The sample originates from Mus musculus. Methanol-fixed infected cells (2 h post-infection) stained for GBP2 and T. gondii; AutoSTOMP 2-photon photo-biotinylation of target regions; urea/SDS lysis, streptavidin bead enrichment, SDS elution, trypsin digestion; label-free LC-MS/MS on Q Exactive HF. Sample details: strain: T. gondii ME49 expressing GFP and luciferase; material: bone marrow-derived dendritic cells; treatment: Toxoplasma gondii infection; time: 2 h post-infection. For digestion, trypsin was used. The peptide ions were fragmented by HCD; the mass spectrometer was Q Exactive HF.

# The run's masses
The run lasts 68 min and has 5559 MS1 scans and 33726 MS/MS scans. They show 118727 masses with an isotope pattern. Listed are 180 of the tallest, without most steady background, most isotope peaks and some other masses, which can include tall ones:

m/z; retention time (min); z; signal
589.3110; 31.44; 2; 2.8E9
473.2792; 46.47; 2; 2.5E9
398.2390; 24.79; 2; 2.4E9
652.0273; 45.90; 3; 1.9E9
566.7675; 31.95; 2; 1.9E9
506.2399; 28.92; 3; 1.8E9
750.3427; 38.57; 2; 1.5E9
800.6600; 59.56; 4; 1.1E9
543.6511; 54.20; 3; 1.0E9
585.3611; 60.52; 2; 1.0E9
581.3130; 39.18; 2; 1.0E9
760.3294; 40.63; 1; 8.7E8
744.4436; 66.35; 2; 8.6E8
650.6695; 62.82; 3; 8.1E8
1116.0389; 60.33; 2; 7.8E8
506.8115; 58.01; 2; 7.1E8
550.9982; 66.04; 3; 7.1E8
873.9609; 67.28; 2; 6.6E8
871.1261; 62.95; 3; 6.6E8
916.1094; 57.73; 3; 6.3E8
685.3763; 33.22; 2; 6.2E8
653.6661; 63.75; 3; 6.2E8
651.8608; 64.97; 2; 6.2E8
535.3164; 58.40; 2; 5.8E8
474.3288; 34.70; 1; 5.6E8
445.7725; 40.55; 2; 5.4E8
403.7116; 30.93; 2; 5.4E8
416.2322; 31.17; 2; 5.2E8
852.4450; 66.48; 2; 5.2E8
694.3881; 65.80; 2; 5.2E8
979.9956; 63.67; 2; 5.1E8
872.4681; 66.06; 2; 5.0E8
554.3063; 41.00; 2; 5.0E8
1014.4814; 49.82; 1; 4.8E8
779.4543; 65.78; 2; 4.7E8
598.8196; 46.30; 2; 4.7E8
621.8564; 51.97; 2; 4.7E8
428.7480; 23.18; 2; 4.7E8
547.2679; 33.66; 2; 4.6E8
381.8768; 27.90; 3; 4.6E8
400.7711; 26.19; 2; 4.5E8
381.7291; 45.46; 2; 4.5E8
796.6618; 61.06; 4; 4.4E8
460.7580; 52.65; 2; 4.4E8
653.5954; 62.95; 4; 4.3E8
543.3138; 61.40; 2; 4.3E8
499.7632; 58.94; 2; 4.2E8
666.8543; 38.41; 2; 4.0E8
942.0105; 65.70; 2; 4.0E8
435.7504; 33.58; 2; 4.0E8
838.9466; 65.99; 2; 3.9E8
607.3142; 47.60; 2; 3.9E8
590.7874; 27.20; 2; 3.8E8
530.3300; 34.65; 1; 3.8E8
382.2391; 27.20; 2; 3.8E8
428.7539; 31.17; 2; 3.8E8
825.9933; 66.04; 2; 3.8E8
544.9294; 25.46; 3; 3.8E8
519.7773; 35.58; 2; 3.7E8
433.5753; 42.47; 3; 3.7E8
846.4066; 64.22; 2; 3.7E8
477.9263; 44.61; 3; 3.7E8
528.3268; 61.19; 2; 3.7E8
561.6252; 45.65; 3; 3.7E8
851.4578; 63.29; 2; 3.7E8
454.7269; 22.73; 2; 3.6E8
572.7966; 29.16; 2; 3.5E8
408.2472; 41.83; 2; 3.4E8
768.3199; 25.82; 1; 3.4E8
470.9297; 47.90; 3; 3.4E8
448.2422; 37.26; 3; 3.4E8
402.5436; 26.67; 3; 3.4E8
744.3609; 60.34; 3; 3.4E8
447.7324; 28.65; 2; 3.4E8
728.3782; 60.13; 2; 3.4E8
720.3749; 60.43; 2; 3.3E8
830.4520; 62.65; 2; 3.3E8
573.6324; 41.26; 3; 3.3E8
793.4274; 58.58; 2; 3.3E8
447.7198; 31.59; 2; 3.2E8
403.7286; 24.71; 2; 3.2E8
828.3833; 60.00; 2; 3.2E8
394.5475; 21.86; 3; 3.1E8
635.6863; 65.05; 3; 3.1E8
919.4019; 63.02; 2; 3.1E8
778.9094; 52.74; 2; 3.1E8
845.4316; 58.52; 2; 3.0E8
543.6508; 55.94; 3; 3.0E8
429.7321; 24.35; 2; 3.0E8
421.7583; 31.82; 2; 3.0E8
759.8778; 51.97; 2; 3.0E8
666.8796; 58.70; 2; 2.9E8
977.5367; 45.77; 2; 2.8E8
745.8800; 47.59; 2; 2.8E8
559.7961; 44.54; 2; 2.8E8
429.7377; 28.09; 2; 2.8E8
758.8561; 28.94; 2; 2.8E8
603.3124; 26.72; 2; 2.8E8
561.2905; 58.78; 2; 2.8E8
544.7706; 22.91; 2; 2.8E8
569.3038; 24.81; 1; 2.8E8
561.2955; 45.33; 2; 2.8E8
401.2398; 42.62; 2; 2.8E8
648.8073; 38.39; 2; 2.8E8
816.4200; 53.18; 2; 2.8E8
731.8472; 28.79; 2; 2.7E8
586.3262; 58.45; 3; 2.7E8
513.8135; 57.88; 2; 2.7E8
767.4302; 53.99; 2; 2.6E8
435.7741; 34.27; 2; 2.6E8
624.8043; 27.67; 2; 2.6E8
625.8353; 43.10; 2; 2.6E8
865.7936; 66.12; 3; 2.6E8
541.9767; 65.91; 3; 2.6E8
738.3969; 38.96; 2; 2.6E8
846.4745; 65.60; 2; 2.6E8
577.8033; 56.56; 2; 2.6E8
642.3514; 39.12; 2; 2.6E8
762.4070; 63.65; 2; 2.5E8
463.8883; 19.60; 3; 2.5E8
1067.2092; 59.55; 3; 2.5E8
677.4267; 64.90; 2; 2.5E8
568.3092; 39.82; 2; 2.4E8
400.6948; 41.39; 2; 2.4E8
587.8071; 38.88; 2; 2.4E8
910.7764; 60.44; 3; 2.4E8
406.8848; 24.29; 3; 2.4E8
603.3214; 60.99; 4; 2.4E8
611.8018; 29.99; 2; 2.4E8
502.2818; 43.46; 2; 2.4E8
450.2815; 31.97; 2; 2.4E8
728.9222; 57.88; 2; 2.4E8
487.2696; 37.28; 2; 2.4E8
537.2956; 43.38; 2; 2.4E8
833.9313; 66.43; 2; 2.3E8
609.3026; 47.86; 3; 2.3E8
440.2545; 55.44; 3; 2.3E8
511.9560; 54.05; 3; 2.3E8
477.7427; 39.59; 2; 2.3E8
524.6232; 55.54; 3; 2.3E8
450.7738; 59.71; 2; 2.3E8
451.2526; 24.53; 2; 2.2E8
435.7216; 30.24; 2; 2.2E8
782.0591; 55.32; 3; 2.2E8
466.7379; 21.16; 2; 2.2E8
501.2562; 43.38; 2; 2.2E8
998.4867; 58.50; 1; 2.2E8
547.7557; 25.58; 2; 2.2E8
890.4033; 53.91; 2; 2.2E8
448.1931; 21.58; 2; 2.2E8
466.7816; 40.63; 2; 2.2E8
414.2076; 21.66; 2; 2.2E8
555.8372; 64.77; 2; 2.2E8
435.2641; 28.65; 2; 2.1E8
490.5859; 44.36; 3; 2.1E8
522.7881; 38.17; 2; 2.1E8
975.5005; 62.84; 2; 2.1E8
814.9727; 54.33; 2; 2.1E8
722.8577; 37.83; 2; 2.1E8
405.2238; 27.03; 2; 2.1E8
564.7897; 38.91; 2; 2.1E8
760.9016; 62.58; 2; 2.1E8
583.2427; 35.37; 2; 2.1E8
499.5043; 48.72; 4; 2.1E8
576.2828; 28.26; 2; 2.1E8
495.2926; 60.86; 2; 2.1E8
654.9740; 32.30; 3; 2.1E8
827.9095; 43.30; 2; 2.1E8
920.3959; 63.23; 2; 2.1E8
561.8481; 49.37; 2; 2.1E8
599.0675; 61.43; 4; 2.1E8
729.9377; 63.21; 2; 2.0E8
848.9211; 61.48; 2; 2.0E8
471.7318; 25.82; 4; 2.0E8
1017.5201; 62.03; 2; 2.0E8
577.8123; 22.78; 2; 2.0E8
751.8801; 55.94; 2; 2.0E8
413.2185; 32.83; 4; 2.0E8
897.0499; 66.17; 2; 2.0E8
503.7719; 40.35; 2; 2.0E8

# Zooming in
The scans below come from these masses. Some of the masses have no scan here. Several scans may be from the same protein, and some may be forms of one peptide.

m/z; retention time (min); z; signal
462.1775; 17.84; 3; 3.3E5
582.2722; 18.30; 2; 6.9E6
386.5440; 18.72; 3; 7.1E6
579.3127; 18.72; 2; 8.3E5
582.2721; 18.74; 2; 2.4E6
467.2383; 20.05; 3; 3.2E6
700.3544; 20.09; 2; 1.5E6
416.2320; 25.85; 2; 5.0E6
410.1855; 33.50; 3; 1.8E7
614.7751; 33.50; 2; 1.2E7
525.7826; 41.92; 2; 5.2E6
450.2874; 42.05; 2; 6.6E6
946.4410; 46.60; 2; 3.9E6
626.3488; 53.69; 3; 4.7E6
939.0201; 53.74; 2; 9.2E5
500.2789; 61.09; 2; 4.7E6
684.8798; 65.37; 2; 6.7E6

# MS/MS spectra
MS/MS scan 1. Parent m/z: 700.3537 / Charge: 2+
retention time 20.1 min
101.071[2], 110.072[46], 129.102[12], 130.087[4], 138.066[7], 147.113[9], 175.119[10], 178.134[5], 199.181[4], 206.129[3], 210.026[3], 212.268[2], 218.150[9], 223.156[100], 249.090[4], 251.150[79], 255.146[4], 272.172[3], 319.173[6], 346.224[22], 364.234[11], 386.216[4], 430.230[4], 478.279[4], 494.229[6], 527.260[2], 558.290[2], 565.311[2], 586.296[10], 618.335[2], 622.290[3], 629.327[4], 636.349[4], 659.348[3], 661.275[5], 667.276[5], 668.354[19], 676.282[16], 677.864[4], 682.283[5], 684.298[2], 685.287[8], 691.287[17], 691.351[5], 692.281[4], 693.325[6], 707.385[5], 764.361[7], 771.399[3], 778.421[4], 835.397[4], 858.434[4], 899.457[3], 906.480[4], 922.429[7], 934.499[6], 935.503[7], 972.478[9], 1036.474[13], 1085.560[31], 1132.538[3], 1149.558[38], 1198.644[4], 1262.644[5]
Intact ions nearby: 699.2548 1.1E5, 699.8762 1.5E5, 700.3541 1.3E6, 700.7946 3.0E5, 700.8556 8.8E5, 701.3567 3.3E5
Matches:
1. HIINSAAAQM[Oxidation]EAK, 99%
Matched peaks: 101.071 (imm. Q) | 110.072 (imm. H) | 129.102 (y1-H2O) | 130.087 (y1-NH3) | 147.113 (y1) | 218.150 (y2) | 223.156 (a2) | 251.150 (b2) | 346.224 (b3-H2O) | 364.234 (b3) | 430.230 (y4-CH4SO) | 478.279 (b4) | 494.229 (y4) | 527.260 (b10++) | 558.290 (y5-CH4SO) | 565.311 (b5) | 618.335 (b6-H2O) | 622.290 (y5) | 629.327 (y6-CH4SO) | 636.349 (b6) | 668.354 (p-CH4SO++) | 691.351 (p-H2O++) | 693.325 (y6) | 707.385 (b7) | 764.361 (y7) | 771.399 (y8-CH4SO) | 778.421 (b8) | 835.397 (y8) | 858.434 (y9-CH4SO) | 906.480 (b9) | 922.429 (y9) | 972.478 (y10-CH4SO) | 1036.474 (y10) | 1085.560 (y11-CH4SO) | 1132.538 (y11-NH3) | 1149.558 (y11) | 1198.644 (y12-CH4SO) | 1262.644 (y12)

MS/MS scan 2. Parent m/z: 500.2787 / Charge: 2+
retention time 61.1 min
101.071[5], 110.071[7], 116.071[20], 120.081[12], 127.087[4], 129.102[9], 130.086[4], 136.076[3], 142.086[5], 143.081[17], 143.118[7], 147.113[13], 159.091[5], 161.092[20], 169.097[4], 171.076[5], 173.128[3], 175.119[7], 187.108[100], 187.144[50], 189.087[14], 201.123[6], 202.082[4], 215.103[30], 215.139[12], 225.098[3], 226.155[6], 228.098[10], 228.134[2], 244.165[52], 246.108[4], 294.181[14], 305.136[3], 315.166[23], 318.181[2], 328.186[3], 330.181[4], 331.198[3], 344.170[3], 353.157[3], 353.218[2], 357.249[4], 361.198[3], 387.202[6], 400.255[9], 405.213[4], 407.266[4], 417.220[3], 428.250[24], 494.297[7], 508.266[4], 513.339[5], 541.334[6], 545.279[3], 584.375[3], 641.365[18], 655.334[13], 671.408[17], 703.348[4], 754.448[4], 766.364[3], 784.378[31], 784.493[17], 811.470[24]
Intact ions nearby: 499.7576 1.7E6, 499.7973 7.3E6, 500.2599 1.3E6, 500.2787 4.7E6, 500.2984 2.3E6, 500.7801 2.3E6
Matches:
1. STGIFSIFK, 99%
Matched peaks: 120.081 (imm. F) | 129.102 (y1-H2O) | 130.086 (y1-NH3) | 147.113 (y1) | 161.092 (a2) | 171.076 (b2-H2O) | 189.087 (b2) | 228.098 (b3-H2O) | 246.108 (b3) | 294.181 (y2) | 318.181 (int(GIF)) | 405.213 (int(GIFS)) | 407.266 (y3) | 494.297 (y4) | 641.365 (y5) | 754.448 (y6) | 811.470 (y7)
Probable second peptide in the scan: DVLSNLIPK, 2+, precursor 499.80. Ions: 215.103 (b2) | 244.165 (y2) | 328.186 (b3) | 357.249 (y3) | 584.375 (y5) | 671.408 (y6) | 784.493 (y7)

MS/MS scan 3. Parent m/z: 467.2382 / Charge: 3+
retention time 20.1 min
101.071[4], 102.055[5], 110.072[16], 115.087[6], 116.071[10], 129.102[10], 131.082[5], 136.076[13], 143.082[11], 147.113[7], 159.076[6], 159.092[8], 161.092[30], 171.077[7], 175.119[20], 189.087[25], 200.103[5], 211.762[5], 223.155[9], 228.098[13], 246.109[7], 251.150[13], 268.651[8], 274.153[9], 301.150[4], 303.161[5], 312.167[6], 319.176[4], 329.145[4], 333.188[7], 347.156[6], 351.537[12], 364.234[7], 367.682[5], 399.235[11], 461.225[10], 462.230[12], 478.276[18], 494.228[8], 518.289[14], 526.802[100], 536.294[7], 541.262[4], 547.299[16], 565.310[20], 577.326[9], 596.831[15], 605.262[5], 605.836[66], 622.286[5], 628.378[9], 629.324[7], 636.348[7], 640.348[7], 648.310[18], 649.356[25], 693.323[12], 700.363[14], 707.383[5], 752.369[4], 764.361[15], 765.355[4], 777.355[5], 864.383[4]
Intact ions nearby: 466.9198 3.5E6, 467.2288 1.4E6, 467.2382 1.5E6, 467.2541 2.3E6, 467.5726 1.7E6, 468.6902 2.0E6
Same neutral mass as scan 1, in a different charge state and at about the same time. The peaks in common include scan 1's b5, b6, b7, y1, y4, y5, y6 and y7.
Matches:
1. HIINSAAAQM[Oxidation]EAK, 99%
Matched peaks: 101.071 (imm. Q) | 102.055 (imm. E) | 110.072 (imm. H) | 129.102 (y1-H2O) | 147.113 (y1) | 223.155 (a2) | 251.150 (b2) | 274.153 (b5-H2O++) | 301.150 (int(SAAA)) | 364.234 (b3) | 478.276 (b4) | 494.228 (y4) | 547.299 (b5-H2O) | 565.310 (b5) | 605.262 (y5-NH3) | 622.286 (y5) | 629.324 (y6-CH4SO) | 636.348 (b6) | 693.323 (y6) | 700.363 (y7-CH4SO) | 707.383 (b7) | 764.361 (y7)
Probable second peptide in the scan: RLEHSEWESAR, 3+, precursor 467.23. Ions: 175.119 (y1) | 333.188 (y3) | 399.235 (b3) | 462.230 (y4) | 536.294 (b4) | 648.310 (y5) | 752.369 (b6) | 777.355 (y6) | 864.383 (y7)

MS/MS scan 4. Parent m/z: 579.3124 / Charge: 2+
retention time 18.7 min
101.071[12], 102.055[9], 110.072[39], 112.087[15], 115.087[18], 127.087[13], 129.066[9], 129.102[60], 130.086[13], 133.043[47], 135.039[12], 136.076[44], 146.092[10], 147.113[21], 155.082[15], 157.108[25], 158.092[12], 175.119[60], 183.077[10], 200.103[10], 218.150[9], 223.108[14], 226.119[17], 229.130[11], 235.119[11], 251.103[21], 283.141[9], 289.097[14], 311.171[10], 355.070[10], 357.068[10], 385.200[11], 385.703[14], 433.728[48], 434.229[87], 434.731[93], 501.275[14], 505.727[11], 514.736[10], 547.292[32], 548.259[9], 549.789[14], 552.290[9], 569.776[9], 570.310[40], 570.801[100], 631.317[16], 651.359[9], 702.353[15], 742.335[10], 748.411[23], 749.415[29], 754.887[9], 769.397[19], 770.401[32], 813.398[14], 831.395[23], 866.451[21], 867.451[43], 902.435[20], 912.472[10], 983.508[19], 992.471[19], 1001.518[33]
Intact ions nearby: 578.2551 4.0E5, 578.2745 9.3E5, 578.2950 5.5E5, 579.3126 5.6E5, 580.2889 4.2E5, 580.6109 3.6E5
Matches:
1. RPGGPQYGVAR, 90%
Matched peaks: 101.071 (imm. Q) | 112.087 (imm. R-NH3) | 136.076 (imm. Y) | 157.108 (y1-H2O) | 158.092 (y1-NH3) | 175.119 (y1) | 229.130 (y2-NH3) | 283.141 (int(GPQ)) | 570.310 (p-H2O++) | 570.801 (p-NH3++) | 813.398 (b8) | 912.472 (b9) | 983.508 (b10) | 1001.518 (y10)
Probable second peptide in the scan: AGC[Carbamidomethyl]PPGNPTAGR, 2+, precursor 577.77. Ions: 129.066 (b2) | 289.097 (b3) | 501.275 (y5) | 769.397 (y8) | 866.451 (y9)

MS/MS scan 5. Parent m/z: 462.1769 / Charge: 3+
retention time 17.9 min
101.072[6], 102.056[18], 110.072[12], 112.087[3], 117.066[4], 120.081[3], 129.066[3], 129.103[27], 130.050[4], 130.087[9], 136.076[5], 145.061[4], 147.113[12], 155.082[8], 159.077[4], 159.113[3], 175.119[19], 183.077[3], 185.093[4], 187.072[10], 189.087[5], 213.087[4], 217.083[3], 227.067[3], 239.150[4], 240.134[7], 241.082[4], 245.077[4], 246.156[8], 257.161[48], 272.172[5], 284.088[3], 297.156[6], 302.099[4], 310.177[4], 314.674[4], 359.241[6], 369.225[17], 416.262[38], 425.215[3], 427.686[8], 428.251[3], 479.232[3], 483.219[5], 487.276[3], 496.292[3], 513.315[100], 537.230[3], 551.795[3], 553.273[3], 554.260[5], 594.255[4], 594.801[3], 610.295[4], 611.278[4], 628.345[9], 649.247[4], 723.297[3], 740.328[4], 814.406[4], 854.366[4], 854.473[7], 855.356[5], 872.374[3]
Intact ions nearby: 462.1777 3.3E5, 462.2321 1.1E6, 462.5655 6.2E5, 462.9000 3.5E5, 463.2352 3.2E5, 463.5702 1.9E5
Matches: unidentified

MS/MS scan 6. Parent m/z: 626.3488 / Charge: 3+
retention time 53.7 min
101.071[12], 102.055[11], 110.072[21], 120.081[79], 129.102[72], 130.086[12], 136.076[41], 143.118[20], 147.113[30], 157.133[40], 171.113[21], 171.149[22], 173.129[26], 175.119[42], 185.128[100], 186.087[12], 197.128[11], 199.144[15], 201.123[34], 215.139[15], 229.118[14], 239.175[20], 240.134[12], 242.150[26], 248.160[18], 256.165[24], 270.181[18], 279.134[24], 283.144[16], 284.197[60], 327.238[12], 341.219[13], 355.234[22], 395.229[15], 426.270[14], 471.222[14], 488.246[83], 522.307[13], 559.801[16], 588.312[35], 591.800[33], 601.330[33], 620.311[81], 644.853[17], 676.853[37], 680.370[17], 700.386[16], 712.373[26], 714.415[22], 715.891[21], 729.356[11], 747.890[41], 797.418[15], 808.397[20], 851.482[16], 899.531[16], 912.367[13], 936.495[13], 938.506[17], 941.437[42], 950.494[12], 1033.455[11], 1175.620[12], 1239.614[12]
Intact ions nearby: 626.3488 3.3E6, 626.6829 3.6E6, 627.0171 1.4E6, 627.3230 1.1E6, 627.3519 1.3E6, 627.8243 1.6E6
Matches:
1. LAVVAALGPM[Oxidation]SHLLPSER, 99%
Matched peaks: 102.055 (imm. E) | 110.072 (imm. H) | 143.118 (int(AV-CO)) | 157.133 (a2) | 171.113 (int(AV)) | 171.149 (int(VV-CO)) | 175.119 (y1) | 185.128 (b2) | 199.144 (int(VV)) | 242.150 (int(VAA)) | 256.165 (int(AAL)) | 270.181 (int(AVV)) | 284.197 (b3) | 341.219 (int(AVVA)) | 355.234 (int(VAAL)) | 471.222 (y4-NH3) | 488.246 (y4) | 559.801 (y10-CH4SO++) | 588.312 (y11-CH4SO++) | 591.800 (y10++) | 601.330 (y5) | 620.311 (y11++) | 644.853 (y12-CH4SO++) | 676.853 (y12++) | 680.370 (y13-CH4SO++) | 712.373 (y13++) | 714.415 (y6) | 715.891 (y14-CH4SO++) | 747.890 (y14++) | 797.418 (y15++) | 938.506 (y8) | 1175.620 (y11-CH4SO) | 1239.614 (y11)

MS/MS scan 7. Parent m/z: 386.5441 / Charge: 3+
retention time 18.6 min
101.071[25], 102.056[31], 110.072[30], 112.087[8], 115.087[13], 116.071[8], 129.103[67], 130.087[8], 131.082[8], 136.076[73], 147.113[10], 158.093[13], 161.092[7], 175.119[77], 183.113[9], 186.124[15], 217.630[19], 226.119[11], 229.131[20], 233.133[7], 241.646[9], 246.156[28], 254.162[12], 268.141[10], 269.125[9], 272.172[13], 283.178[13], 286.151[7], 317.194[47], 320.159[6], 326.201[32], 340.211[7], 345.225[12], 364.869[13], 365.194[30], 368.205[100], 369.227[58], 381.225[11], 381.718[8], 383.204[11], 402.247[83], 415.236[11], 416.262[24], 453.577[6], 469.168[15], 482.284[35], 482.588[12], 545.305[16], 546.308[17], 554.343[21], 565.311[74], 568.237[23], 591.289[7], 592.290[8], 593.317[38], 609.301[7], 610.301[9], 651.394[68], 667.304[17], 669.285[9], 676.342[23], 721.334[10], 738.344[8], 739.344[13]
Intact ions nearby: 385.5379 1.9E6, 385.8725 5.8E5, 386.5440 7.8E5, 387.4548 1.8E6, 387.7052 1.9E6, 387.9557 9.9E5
Matches:
1. RPGGPQYGVAR, 99%
Matched peaks: 101.071 (imm. Q) | 112.087 (imm. R-NH3) | 136.076 (imm. Y) | 158.093 (y1-NH3) | 175.119 (y1) | 229.131 (y2-NH3) | 233.133 (b5++) | 246.156 (y2) | 254.162 (b2) | 320.159 (int(YGV)) | 340.211 (a4) | 345.225 (y3) | 368.205 (b4) | 402.247 (y4) | 565.311 (y5) | 593.317 (b6) | 676.342 (y6-NH3)
Probable second peptide in the scan: ERPPEEVAAR, 3+, precursor 385.20. Ions: 286.151 (b2) | 317.194 (y3) | 383.204 (b3) | 416.262 (y4) | 545.305 (y5) | 609.301 (b5) | 738.344 (b6)

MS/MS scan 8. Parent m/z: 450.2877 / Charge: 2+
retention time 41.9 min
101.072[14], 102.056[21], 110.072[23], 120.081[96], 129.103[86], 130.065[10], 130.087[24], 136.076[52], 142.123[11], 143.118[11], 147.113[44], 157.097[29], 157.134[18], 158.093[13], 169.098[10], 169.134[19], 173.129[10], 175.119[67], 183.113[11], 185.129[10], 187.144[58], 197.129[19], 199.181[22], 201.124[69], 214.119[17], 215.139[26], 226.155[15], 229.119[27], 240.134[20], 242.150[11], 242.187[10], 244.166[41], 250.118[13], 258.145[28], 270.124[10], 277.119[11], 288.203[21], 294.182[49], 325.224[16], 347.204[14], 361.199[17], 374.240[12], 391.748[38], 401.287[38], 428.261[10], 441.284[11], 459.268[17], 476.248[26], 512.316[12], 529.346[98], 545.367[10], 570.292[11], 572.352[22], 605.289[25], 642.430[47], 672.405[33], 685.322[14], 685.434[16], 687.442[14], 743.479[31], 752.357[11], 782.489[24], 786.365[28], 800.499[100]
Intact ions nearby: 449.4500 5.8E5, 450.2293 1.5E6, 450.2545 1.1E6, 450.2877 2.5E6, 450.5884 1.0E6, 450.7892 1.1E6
Matches:
1. VGTLQILR, 99%
Matched peaks: 101.072 (imm. Q) | 129.103 (a2) | 157.097 (b2) | 158.093 (y1-NH3) | 175.119 (y1) | 240.134 (b3-H2O) | 258.145 (b3) | 288.203 (y2) | 391.748 (y7-H2O++) | 401.287 (y3) | 441.284 (p-H2O++) | 512.316 (y4-NH3) | 529.346 (y4) | 642.430 (y5) | 743.479 (y6) | 782.489 (y7-H2O) | 800.499 (y7)
Probable second peptide in the scan: LKELIFEETAR, 3+, precursor 450.25. Ions: 242.187 (b2) | 347.204 (y3) | 476.248 (y4) | 605.289 (y5) | 752.357 (y6)

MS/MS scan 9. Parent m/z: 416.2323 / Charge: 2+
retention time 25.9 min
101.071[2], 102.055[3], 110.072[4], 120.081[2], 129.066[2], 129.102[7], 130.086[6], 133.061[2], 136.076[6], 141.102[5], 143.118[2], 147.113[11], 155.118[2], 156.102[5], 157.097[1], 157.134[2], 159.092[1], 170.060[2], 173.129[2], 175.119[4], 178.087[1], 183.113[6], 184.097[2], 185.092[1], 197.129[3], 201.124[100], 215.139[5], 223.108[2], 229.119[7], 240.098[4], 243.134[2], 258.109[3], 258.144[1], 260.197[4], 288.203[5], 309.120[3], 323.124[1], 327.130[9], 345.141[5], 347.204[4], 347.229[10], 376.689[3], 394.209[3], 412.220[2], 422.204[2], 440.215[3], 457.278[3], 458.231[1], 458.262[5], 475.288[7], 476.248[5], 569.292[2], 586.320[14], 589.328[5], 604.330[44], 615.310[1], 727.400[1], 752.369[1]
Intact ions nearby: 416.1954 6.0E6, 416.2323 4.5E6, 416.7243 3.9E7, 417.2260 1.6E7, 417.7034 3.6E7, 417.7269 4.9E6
Matches:
1. ELLETAR, 85%
Matched peaks: 102.055 (a1) | 175.119 (y1) | 215.139 (a2) | 243.134 (b2) | 347.204 (y3) | 476.248 (y4) | 589.328 (y5)

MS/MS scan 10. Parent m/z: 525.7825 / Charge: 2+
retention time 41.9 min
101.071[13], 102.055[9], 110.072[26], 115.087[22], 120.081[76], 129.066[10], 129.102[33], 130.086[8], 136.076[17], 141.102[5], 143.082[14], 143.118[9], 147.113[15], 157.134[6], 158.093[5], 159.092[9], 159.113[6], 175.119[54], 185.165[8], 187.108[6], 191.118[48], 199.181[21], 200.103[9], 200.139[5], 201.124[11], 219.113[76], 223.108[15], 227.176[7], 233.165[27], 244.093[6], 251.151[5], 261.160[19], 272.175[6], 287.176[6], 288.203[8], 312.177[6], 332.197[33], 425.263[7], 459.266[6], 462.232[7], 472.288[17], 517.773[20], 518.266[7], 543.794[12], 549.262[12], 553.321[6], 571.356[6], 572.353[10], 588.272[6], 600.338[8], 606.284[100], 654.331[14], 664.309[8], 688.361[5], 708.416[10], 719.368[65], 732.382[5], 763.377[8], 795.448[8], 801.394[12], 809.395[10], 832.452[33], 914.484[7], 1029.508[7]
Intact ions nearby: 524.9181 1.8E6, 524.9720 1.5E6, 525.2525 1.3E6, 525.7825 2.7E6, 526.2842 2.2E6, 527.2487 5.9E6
Matches:
1. AFLLGSTADR, 99%
Matched peaks: 120.081 (imm. F) | 158.093 (y1-NH3) | 175.119 (y1) | 191.118 (a2) | 199.181 (int(LL-CO)) | 219.113 (b2) | 227.176 (int(LL)) | 233.165 (int(FL-CO)) | 261.160 (int(FL)) | 332.197 (b3) | 462.232 (y4) | 549.262 (y5) | 588.272 (y6-H2O) | 606.284 (y6) | 719.368 (y7) | 832.452 (y8)

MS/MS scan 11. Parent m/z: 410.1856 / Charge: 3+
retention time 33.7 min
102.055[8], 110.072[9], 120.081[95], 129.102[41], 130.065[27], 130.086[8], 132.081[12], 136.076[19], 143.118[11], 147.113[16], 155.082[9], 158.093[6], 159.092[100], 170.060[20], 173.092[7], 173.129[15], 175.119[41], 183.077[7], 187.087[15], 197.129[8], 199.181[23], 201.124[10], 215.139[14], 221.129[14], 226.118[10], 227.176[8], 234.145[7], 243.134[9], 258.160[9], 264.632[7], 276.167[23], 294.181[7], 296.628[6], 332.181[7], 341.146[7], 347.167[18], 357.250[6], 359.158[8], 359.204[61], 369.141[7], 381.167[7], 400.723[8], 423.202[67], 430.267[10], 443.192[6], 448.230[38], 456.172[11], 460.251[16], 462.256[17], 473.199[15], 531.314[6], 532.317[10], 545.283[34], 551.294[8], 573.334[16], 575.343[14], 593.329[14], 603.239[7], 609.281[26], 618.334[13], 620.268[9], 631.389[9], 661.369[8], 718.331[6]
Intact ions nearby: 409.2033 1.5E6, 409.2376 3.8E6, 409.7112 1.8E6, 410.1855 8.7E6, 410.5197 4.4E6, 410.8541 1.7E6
Matches:
1. DKDNFWM[Oxidation]TR, 99%
Matched peaks: 120.081 (imm. F) | 158.093 (y1-NH3) | 159.092 (imm. W) | 175.119 (y1) | 226.118 (b2-H2O) | 258.160 (y2-H2O) | 276.167 (y2) | 296.628 (y4-NH3++) | 341.146 (b3-H2O) | 359.158 (b3) | 359.204 (y3-CH4SO) | 423.202 (y3) | 456.172 (b4-NH3) | 473.199 (b4) | 545.283 (y4-CH4SO) | 603.239 (b5-NH3) | 609.281 (y4) | 620.268 (b5)

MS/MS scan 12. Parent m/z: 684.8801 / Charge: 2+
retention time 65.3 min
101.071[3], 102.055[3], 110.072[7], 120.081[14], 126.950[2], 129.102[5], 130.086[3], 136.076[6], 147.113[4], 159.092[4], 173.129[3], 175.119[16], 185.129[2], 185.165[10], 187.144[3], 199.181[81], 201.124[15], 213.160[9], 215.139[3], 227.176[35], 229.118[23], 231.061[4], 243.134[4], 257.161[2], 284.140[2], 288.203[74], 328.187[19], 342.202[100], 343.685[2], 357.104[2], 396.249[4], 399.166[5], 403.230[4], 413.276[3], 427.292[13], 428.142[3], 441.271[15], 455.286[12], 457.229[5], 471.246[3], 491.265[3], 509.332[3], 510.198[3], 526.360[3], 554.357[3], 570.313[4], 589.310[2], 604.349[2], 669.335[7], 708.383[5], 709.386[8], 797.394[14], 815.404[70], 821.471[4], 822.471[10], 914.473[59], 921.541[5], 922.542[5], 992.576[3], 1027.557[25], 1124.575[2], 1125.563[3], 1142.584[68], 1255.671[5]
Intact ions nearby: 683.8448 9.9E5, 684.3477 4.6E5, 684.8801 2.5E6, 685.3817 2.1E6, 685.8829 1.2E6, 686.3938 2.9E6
Matches:
1. LLDLVEPWDLR, 99%
Matched peaks: 102.055 (imm. E) | 159.092 (imm. W) | 175.119 (y1) | 185.165 (int(LV-CO)) | 199.181 (a2) | 201.124 (int(LD-CO)) | 213.160 (int(LV)) | 227.176 (b2) | 229.118 (int(LD)) | 284.140 (int(PW)) | 288.203 (y2) | 328.187 (int(DLV)) | 342.202 (b3) | 343.685 (y5++) | 399.166 (int(PWD)) | 403.230 (y3) | 427.292 (a4) | 441.271 (int(LDLV)) | 455.286 (b4) | 457.229 (int(DLVE)) | 526.360 (a5) | 554.357 (b5) | 589.310 (y4) | 669.335 (y5-NH3) | 797.394 (y6-H2O) | 815.404 (y6) | 914.473 (y7) | 1027.557 (y8) | 1124.575 (y9-H2O) | 1125.563 (y9-NH3) | 1142.584 (y9) | 1255.671 (y10)

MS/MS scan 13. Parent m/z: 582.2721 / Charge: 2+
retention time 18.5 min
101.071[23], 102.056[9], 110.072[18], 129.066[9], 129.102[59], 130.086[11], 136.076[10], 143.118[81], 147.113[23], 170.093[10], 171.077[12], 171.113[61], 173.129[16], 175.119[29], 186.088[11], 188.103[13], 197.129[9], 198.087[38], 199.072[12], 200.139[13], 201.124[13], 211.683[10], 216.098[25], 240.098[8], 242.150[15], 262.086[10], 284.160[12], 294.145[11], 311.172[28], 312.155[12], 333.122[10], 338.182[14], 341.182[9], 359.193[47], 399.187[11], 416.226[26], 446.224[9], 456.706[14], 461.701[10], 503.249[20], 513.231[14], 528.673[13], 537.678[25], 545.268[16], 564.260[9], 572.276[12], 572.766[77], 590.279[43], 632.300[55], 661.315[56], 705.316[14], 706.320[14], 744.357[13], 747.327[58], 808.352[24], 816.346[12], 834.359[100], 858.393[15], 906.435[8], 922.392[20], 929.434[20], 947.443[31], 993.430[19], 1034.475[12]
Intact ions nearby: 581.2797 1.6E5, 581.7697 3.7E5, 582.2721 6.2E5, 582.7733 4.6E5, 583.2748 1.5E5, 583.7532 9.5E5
Matches:
1. GLANM[Oxidation]ASGSPDK, 99%
Matched peaks: 129.102 (y1-H2O) | 130.086 (y1-NH3) | 143.118 (a2) | 147.113 (y1) | 171.113 (b2) | 198.087 (int(ASG-H2O)) | 216.098 (int(ASG)) | 242.150 (b3) | 333.122 (int(ANM[Oxidation])) | 338.182 (b4-H2O) | 341.182 (y3-H2O) | 359.193 (y3) | 446.224 (y4) | 461.701 (y9++) | 503.249 (y5) | 590.279 (y6) | 661.315 (y7) | 744.357 (y8-CH4SO) | 808.352 (y8) | 858.393 (y9-CH4SO) | 922.392 (y9) | 929.434 (y10-CH4SO) | 993.430 (y10)

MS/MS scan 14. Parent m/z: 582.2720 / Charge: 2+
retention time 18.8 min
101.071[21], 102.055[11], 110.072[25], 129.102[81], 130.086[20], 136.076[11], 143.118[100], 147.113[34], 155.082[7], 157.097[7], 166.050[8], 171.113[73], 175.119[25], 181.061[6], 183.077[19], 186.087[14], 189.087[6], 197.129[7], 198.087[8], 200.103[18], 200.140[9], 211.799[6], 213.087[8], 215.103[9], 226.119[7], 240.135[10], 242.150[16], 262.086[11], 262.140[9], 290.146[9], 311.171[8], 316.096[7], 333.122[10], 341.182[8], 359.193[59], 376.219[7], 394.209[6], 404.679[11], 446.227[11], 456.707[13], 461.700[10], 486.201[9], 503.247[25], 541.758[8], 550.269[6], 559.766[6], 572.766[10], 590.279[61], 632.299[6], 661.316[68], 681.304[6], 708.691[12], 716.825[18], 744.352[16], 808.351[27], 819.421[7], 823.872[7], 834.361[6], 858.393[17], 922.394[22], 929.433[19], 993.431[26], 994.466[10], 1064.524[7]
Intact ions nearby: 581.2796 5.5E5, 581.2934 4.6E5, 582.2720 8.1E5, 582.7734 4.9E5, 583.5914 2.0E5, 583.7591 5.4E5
The same precursor as scan 13 and at about the same time. Shared peaks include scan 13's y4, y5, y6, y7, y8, y9, y9++ and y10.
Matches:
1. GLANM[Oxidation]ASGSPDK, 99%
Matched peaks: 129.102 (y1-H2O) | 130.086 (y1-NH3) | 143.118 (a2) | 147.113 (y1) | 171.113 (b2) | 186.087 (int(AN)) | 213.087 (int(PD)) | 242.150 (b3) | 262.086 (int(NM[Oxidation])) | 262.140 (y2) | 333.122 (int(ANM[Oxidation])) | 341.182 (y3-H2O) | 359.193 (y3) | 404.679 (y8++) | 446.227 (y4) | 461.700 (y9++) | 486.201 (b5-NH3) | 503.247 (y5) | 550.269 (p-CH4SO++) | 590.279 (y6) | 661.316 (y7) | 744.352 (y8-CH4SO) | 808.351 (y8) | 858.393 (y9-CH4SO) | 922.394 (y9) | 929.433 (y10-CH4SO) | 993.431 (y10)

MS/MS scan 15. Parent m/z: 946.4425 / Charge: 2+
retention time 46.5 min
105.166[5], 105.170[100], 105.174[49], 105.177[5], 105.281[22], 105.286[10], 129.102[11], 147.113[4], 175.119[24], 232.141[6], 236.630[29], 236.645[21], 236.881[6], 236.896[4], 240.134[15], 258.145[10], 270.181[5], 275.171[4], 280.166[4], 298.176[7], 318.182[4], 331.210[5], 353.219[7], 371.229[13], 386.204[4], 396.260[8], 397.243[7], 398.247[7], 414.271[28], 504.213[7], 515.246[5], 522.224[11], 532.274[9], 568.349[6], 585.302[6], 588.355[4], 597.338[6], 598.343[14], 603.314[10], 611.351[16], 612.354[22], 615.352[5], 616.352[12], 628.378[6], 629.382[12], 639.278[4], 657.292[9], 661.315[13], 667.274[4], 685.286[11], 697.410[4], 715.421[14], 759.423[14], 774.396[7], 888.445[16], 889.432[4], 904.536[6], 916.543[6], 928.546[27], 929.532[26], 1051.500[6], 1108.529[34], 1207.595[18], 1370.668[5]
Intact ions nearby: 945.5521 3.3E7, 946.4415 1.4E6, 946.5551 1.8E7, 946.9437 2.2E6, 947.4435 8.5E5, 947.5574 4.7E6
Matches:
1. EKLC[Trioxidation]YVGYNIEQEQK, 90%
Matched peaks: 129.102 (y1-H2O) | 147.113 (y1) | 240.134 (b2-H2O) | 258.145 (b2) | 275.171 (y2) | 353.219 (b3-H2O) | 371.229 (b3) | 386.204 (y3-H2O) | 504.213 (b4-H2O) | 515.246 (y4-NH3) | 522.224 (b4) | 532.274 (y4) | 657.292 (a5) | 661.315 (y5) | 667.274 (b5-H2O) | 685.286 (b5) | 774.396 (y6) | 888.445 (y7) | 1051.500 (y8) | 1108.529 (y9) | 1207.595 (y10) | 1370.668 (y11)

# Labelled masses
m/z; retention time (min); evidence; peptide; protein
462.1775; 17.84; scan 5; unknown; -
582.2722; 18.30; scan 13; GLANM[Oxidation]ASGSPDK; Mroh1
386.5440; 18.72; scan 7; RPGGPQYGVAR; Ptk2b
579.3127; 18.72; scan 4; RPGGPQYGVAR; Ptk2b
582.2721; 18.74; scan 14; GLANM[Oxidation]ASGSPDK; Mroh1
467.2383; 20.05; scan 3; HIINSAAAQM[Oxidation]EAK; Mroh1
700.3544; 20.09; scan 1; HIINSAAAQM[Oxidation]EAK; Mroh1
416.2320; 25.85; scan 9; ELLETAR; Mroh1 (or a close relative)
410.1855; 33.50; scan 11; DKDNFWM[Oxidation]TR; Actr2
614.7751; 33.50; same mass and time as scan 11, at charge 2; DKDNFWM[Oxidation]TR; Actr2
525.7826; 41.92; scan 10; AFLLGSTADR; Mroh1
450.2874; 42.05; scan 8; VGTLQILR; Mroh1
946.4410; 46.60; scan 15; EKLC[Trioxidation]YVGYNIEQEQK; Actr2
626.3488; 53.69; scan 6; LAVVAALGPM[Oxidation]SHLLPSER; Mroh1
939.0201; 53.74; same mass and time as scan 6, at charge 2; LAVVAALGPM[Oxidation]SHLLPSER; Mroh1
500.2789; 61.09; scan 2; STGIFSIFK; Mroh1
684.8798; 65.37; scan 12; LLDLVEPWDLR; Mroh1

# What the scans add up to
- Scans 1, 2, 3, 6, 8, 9, 10, 12, 13 and 14: 8 peptides of Maestro heat-like repeat-containing protein family member 1 (Mroh1, E0CZ22). These scans cover residues 241-258, 367-387, 670-676, 717-725, 1180-1189, 1385-1396 and 1433-1443 of its 1640 residues. 1 of the peptides could also come from a close relative.
- Scans 11 and 15: 2 peptides of Actin-related protein 2 (Actr2, P61161). These scans cover residues 218-232 and 367-375 of its 394 residues.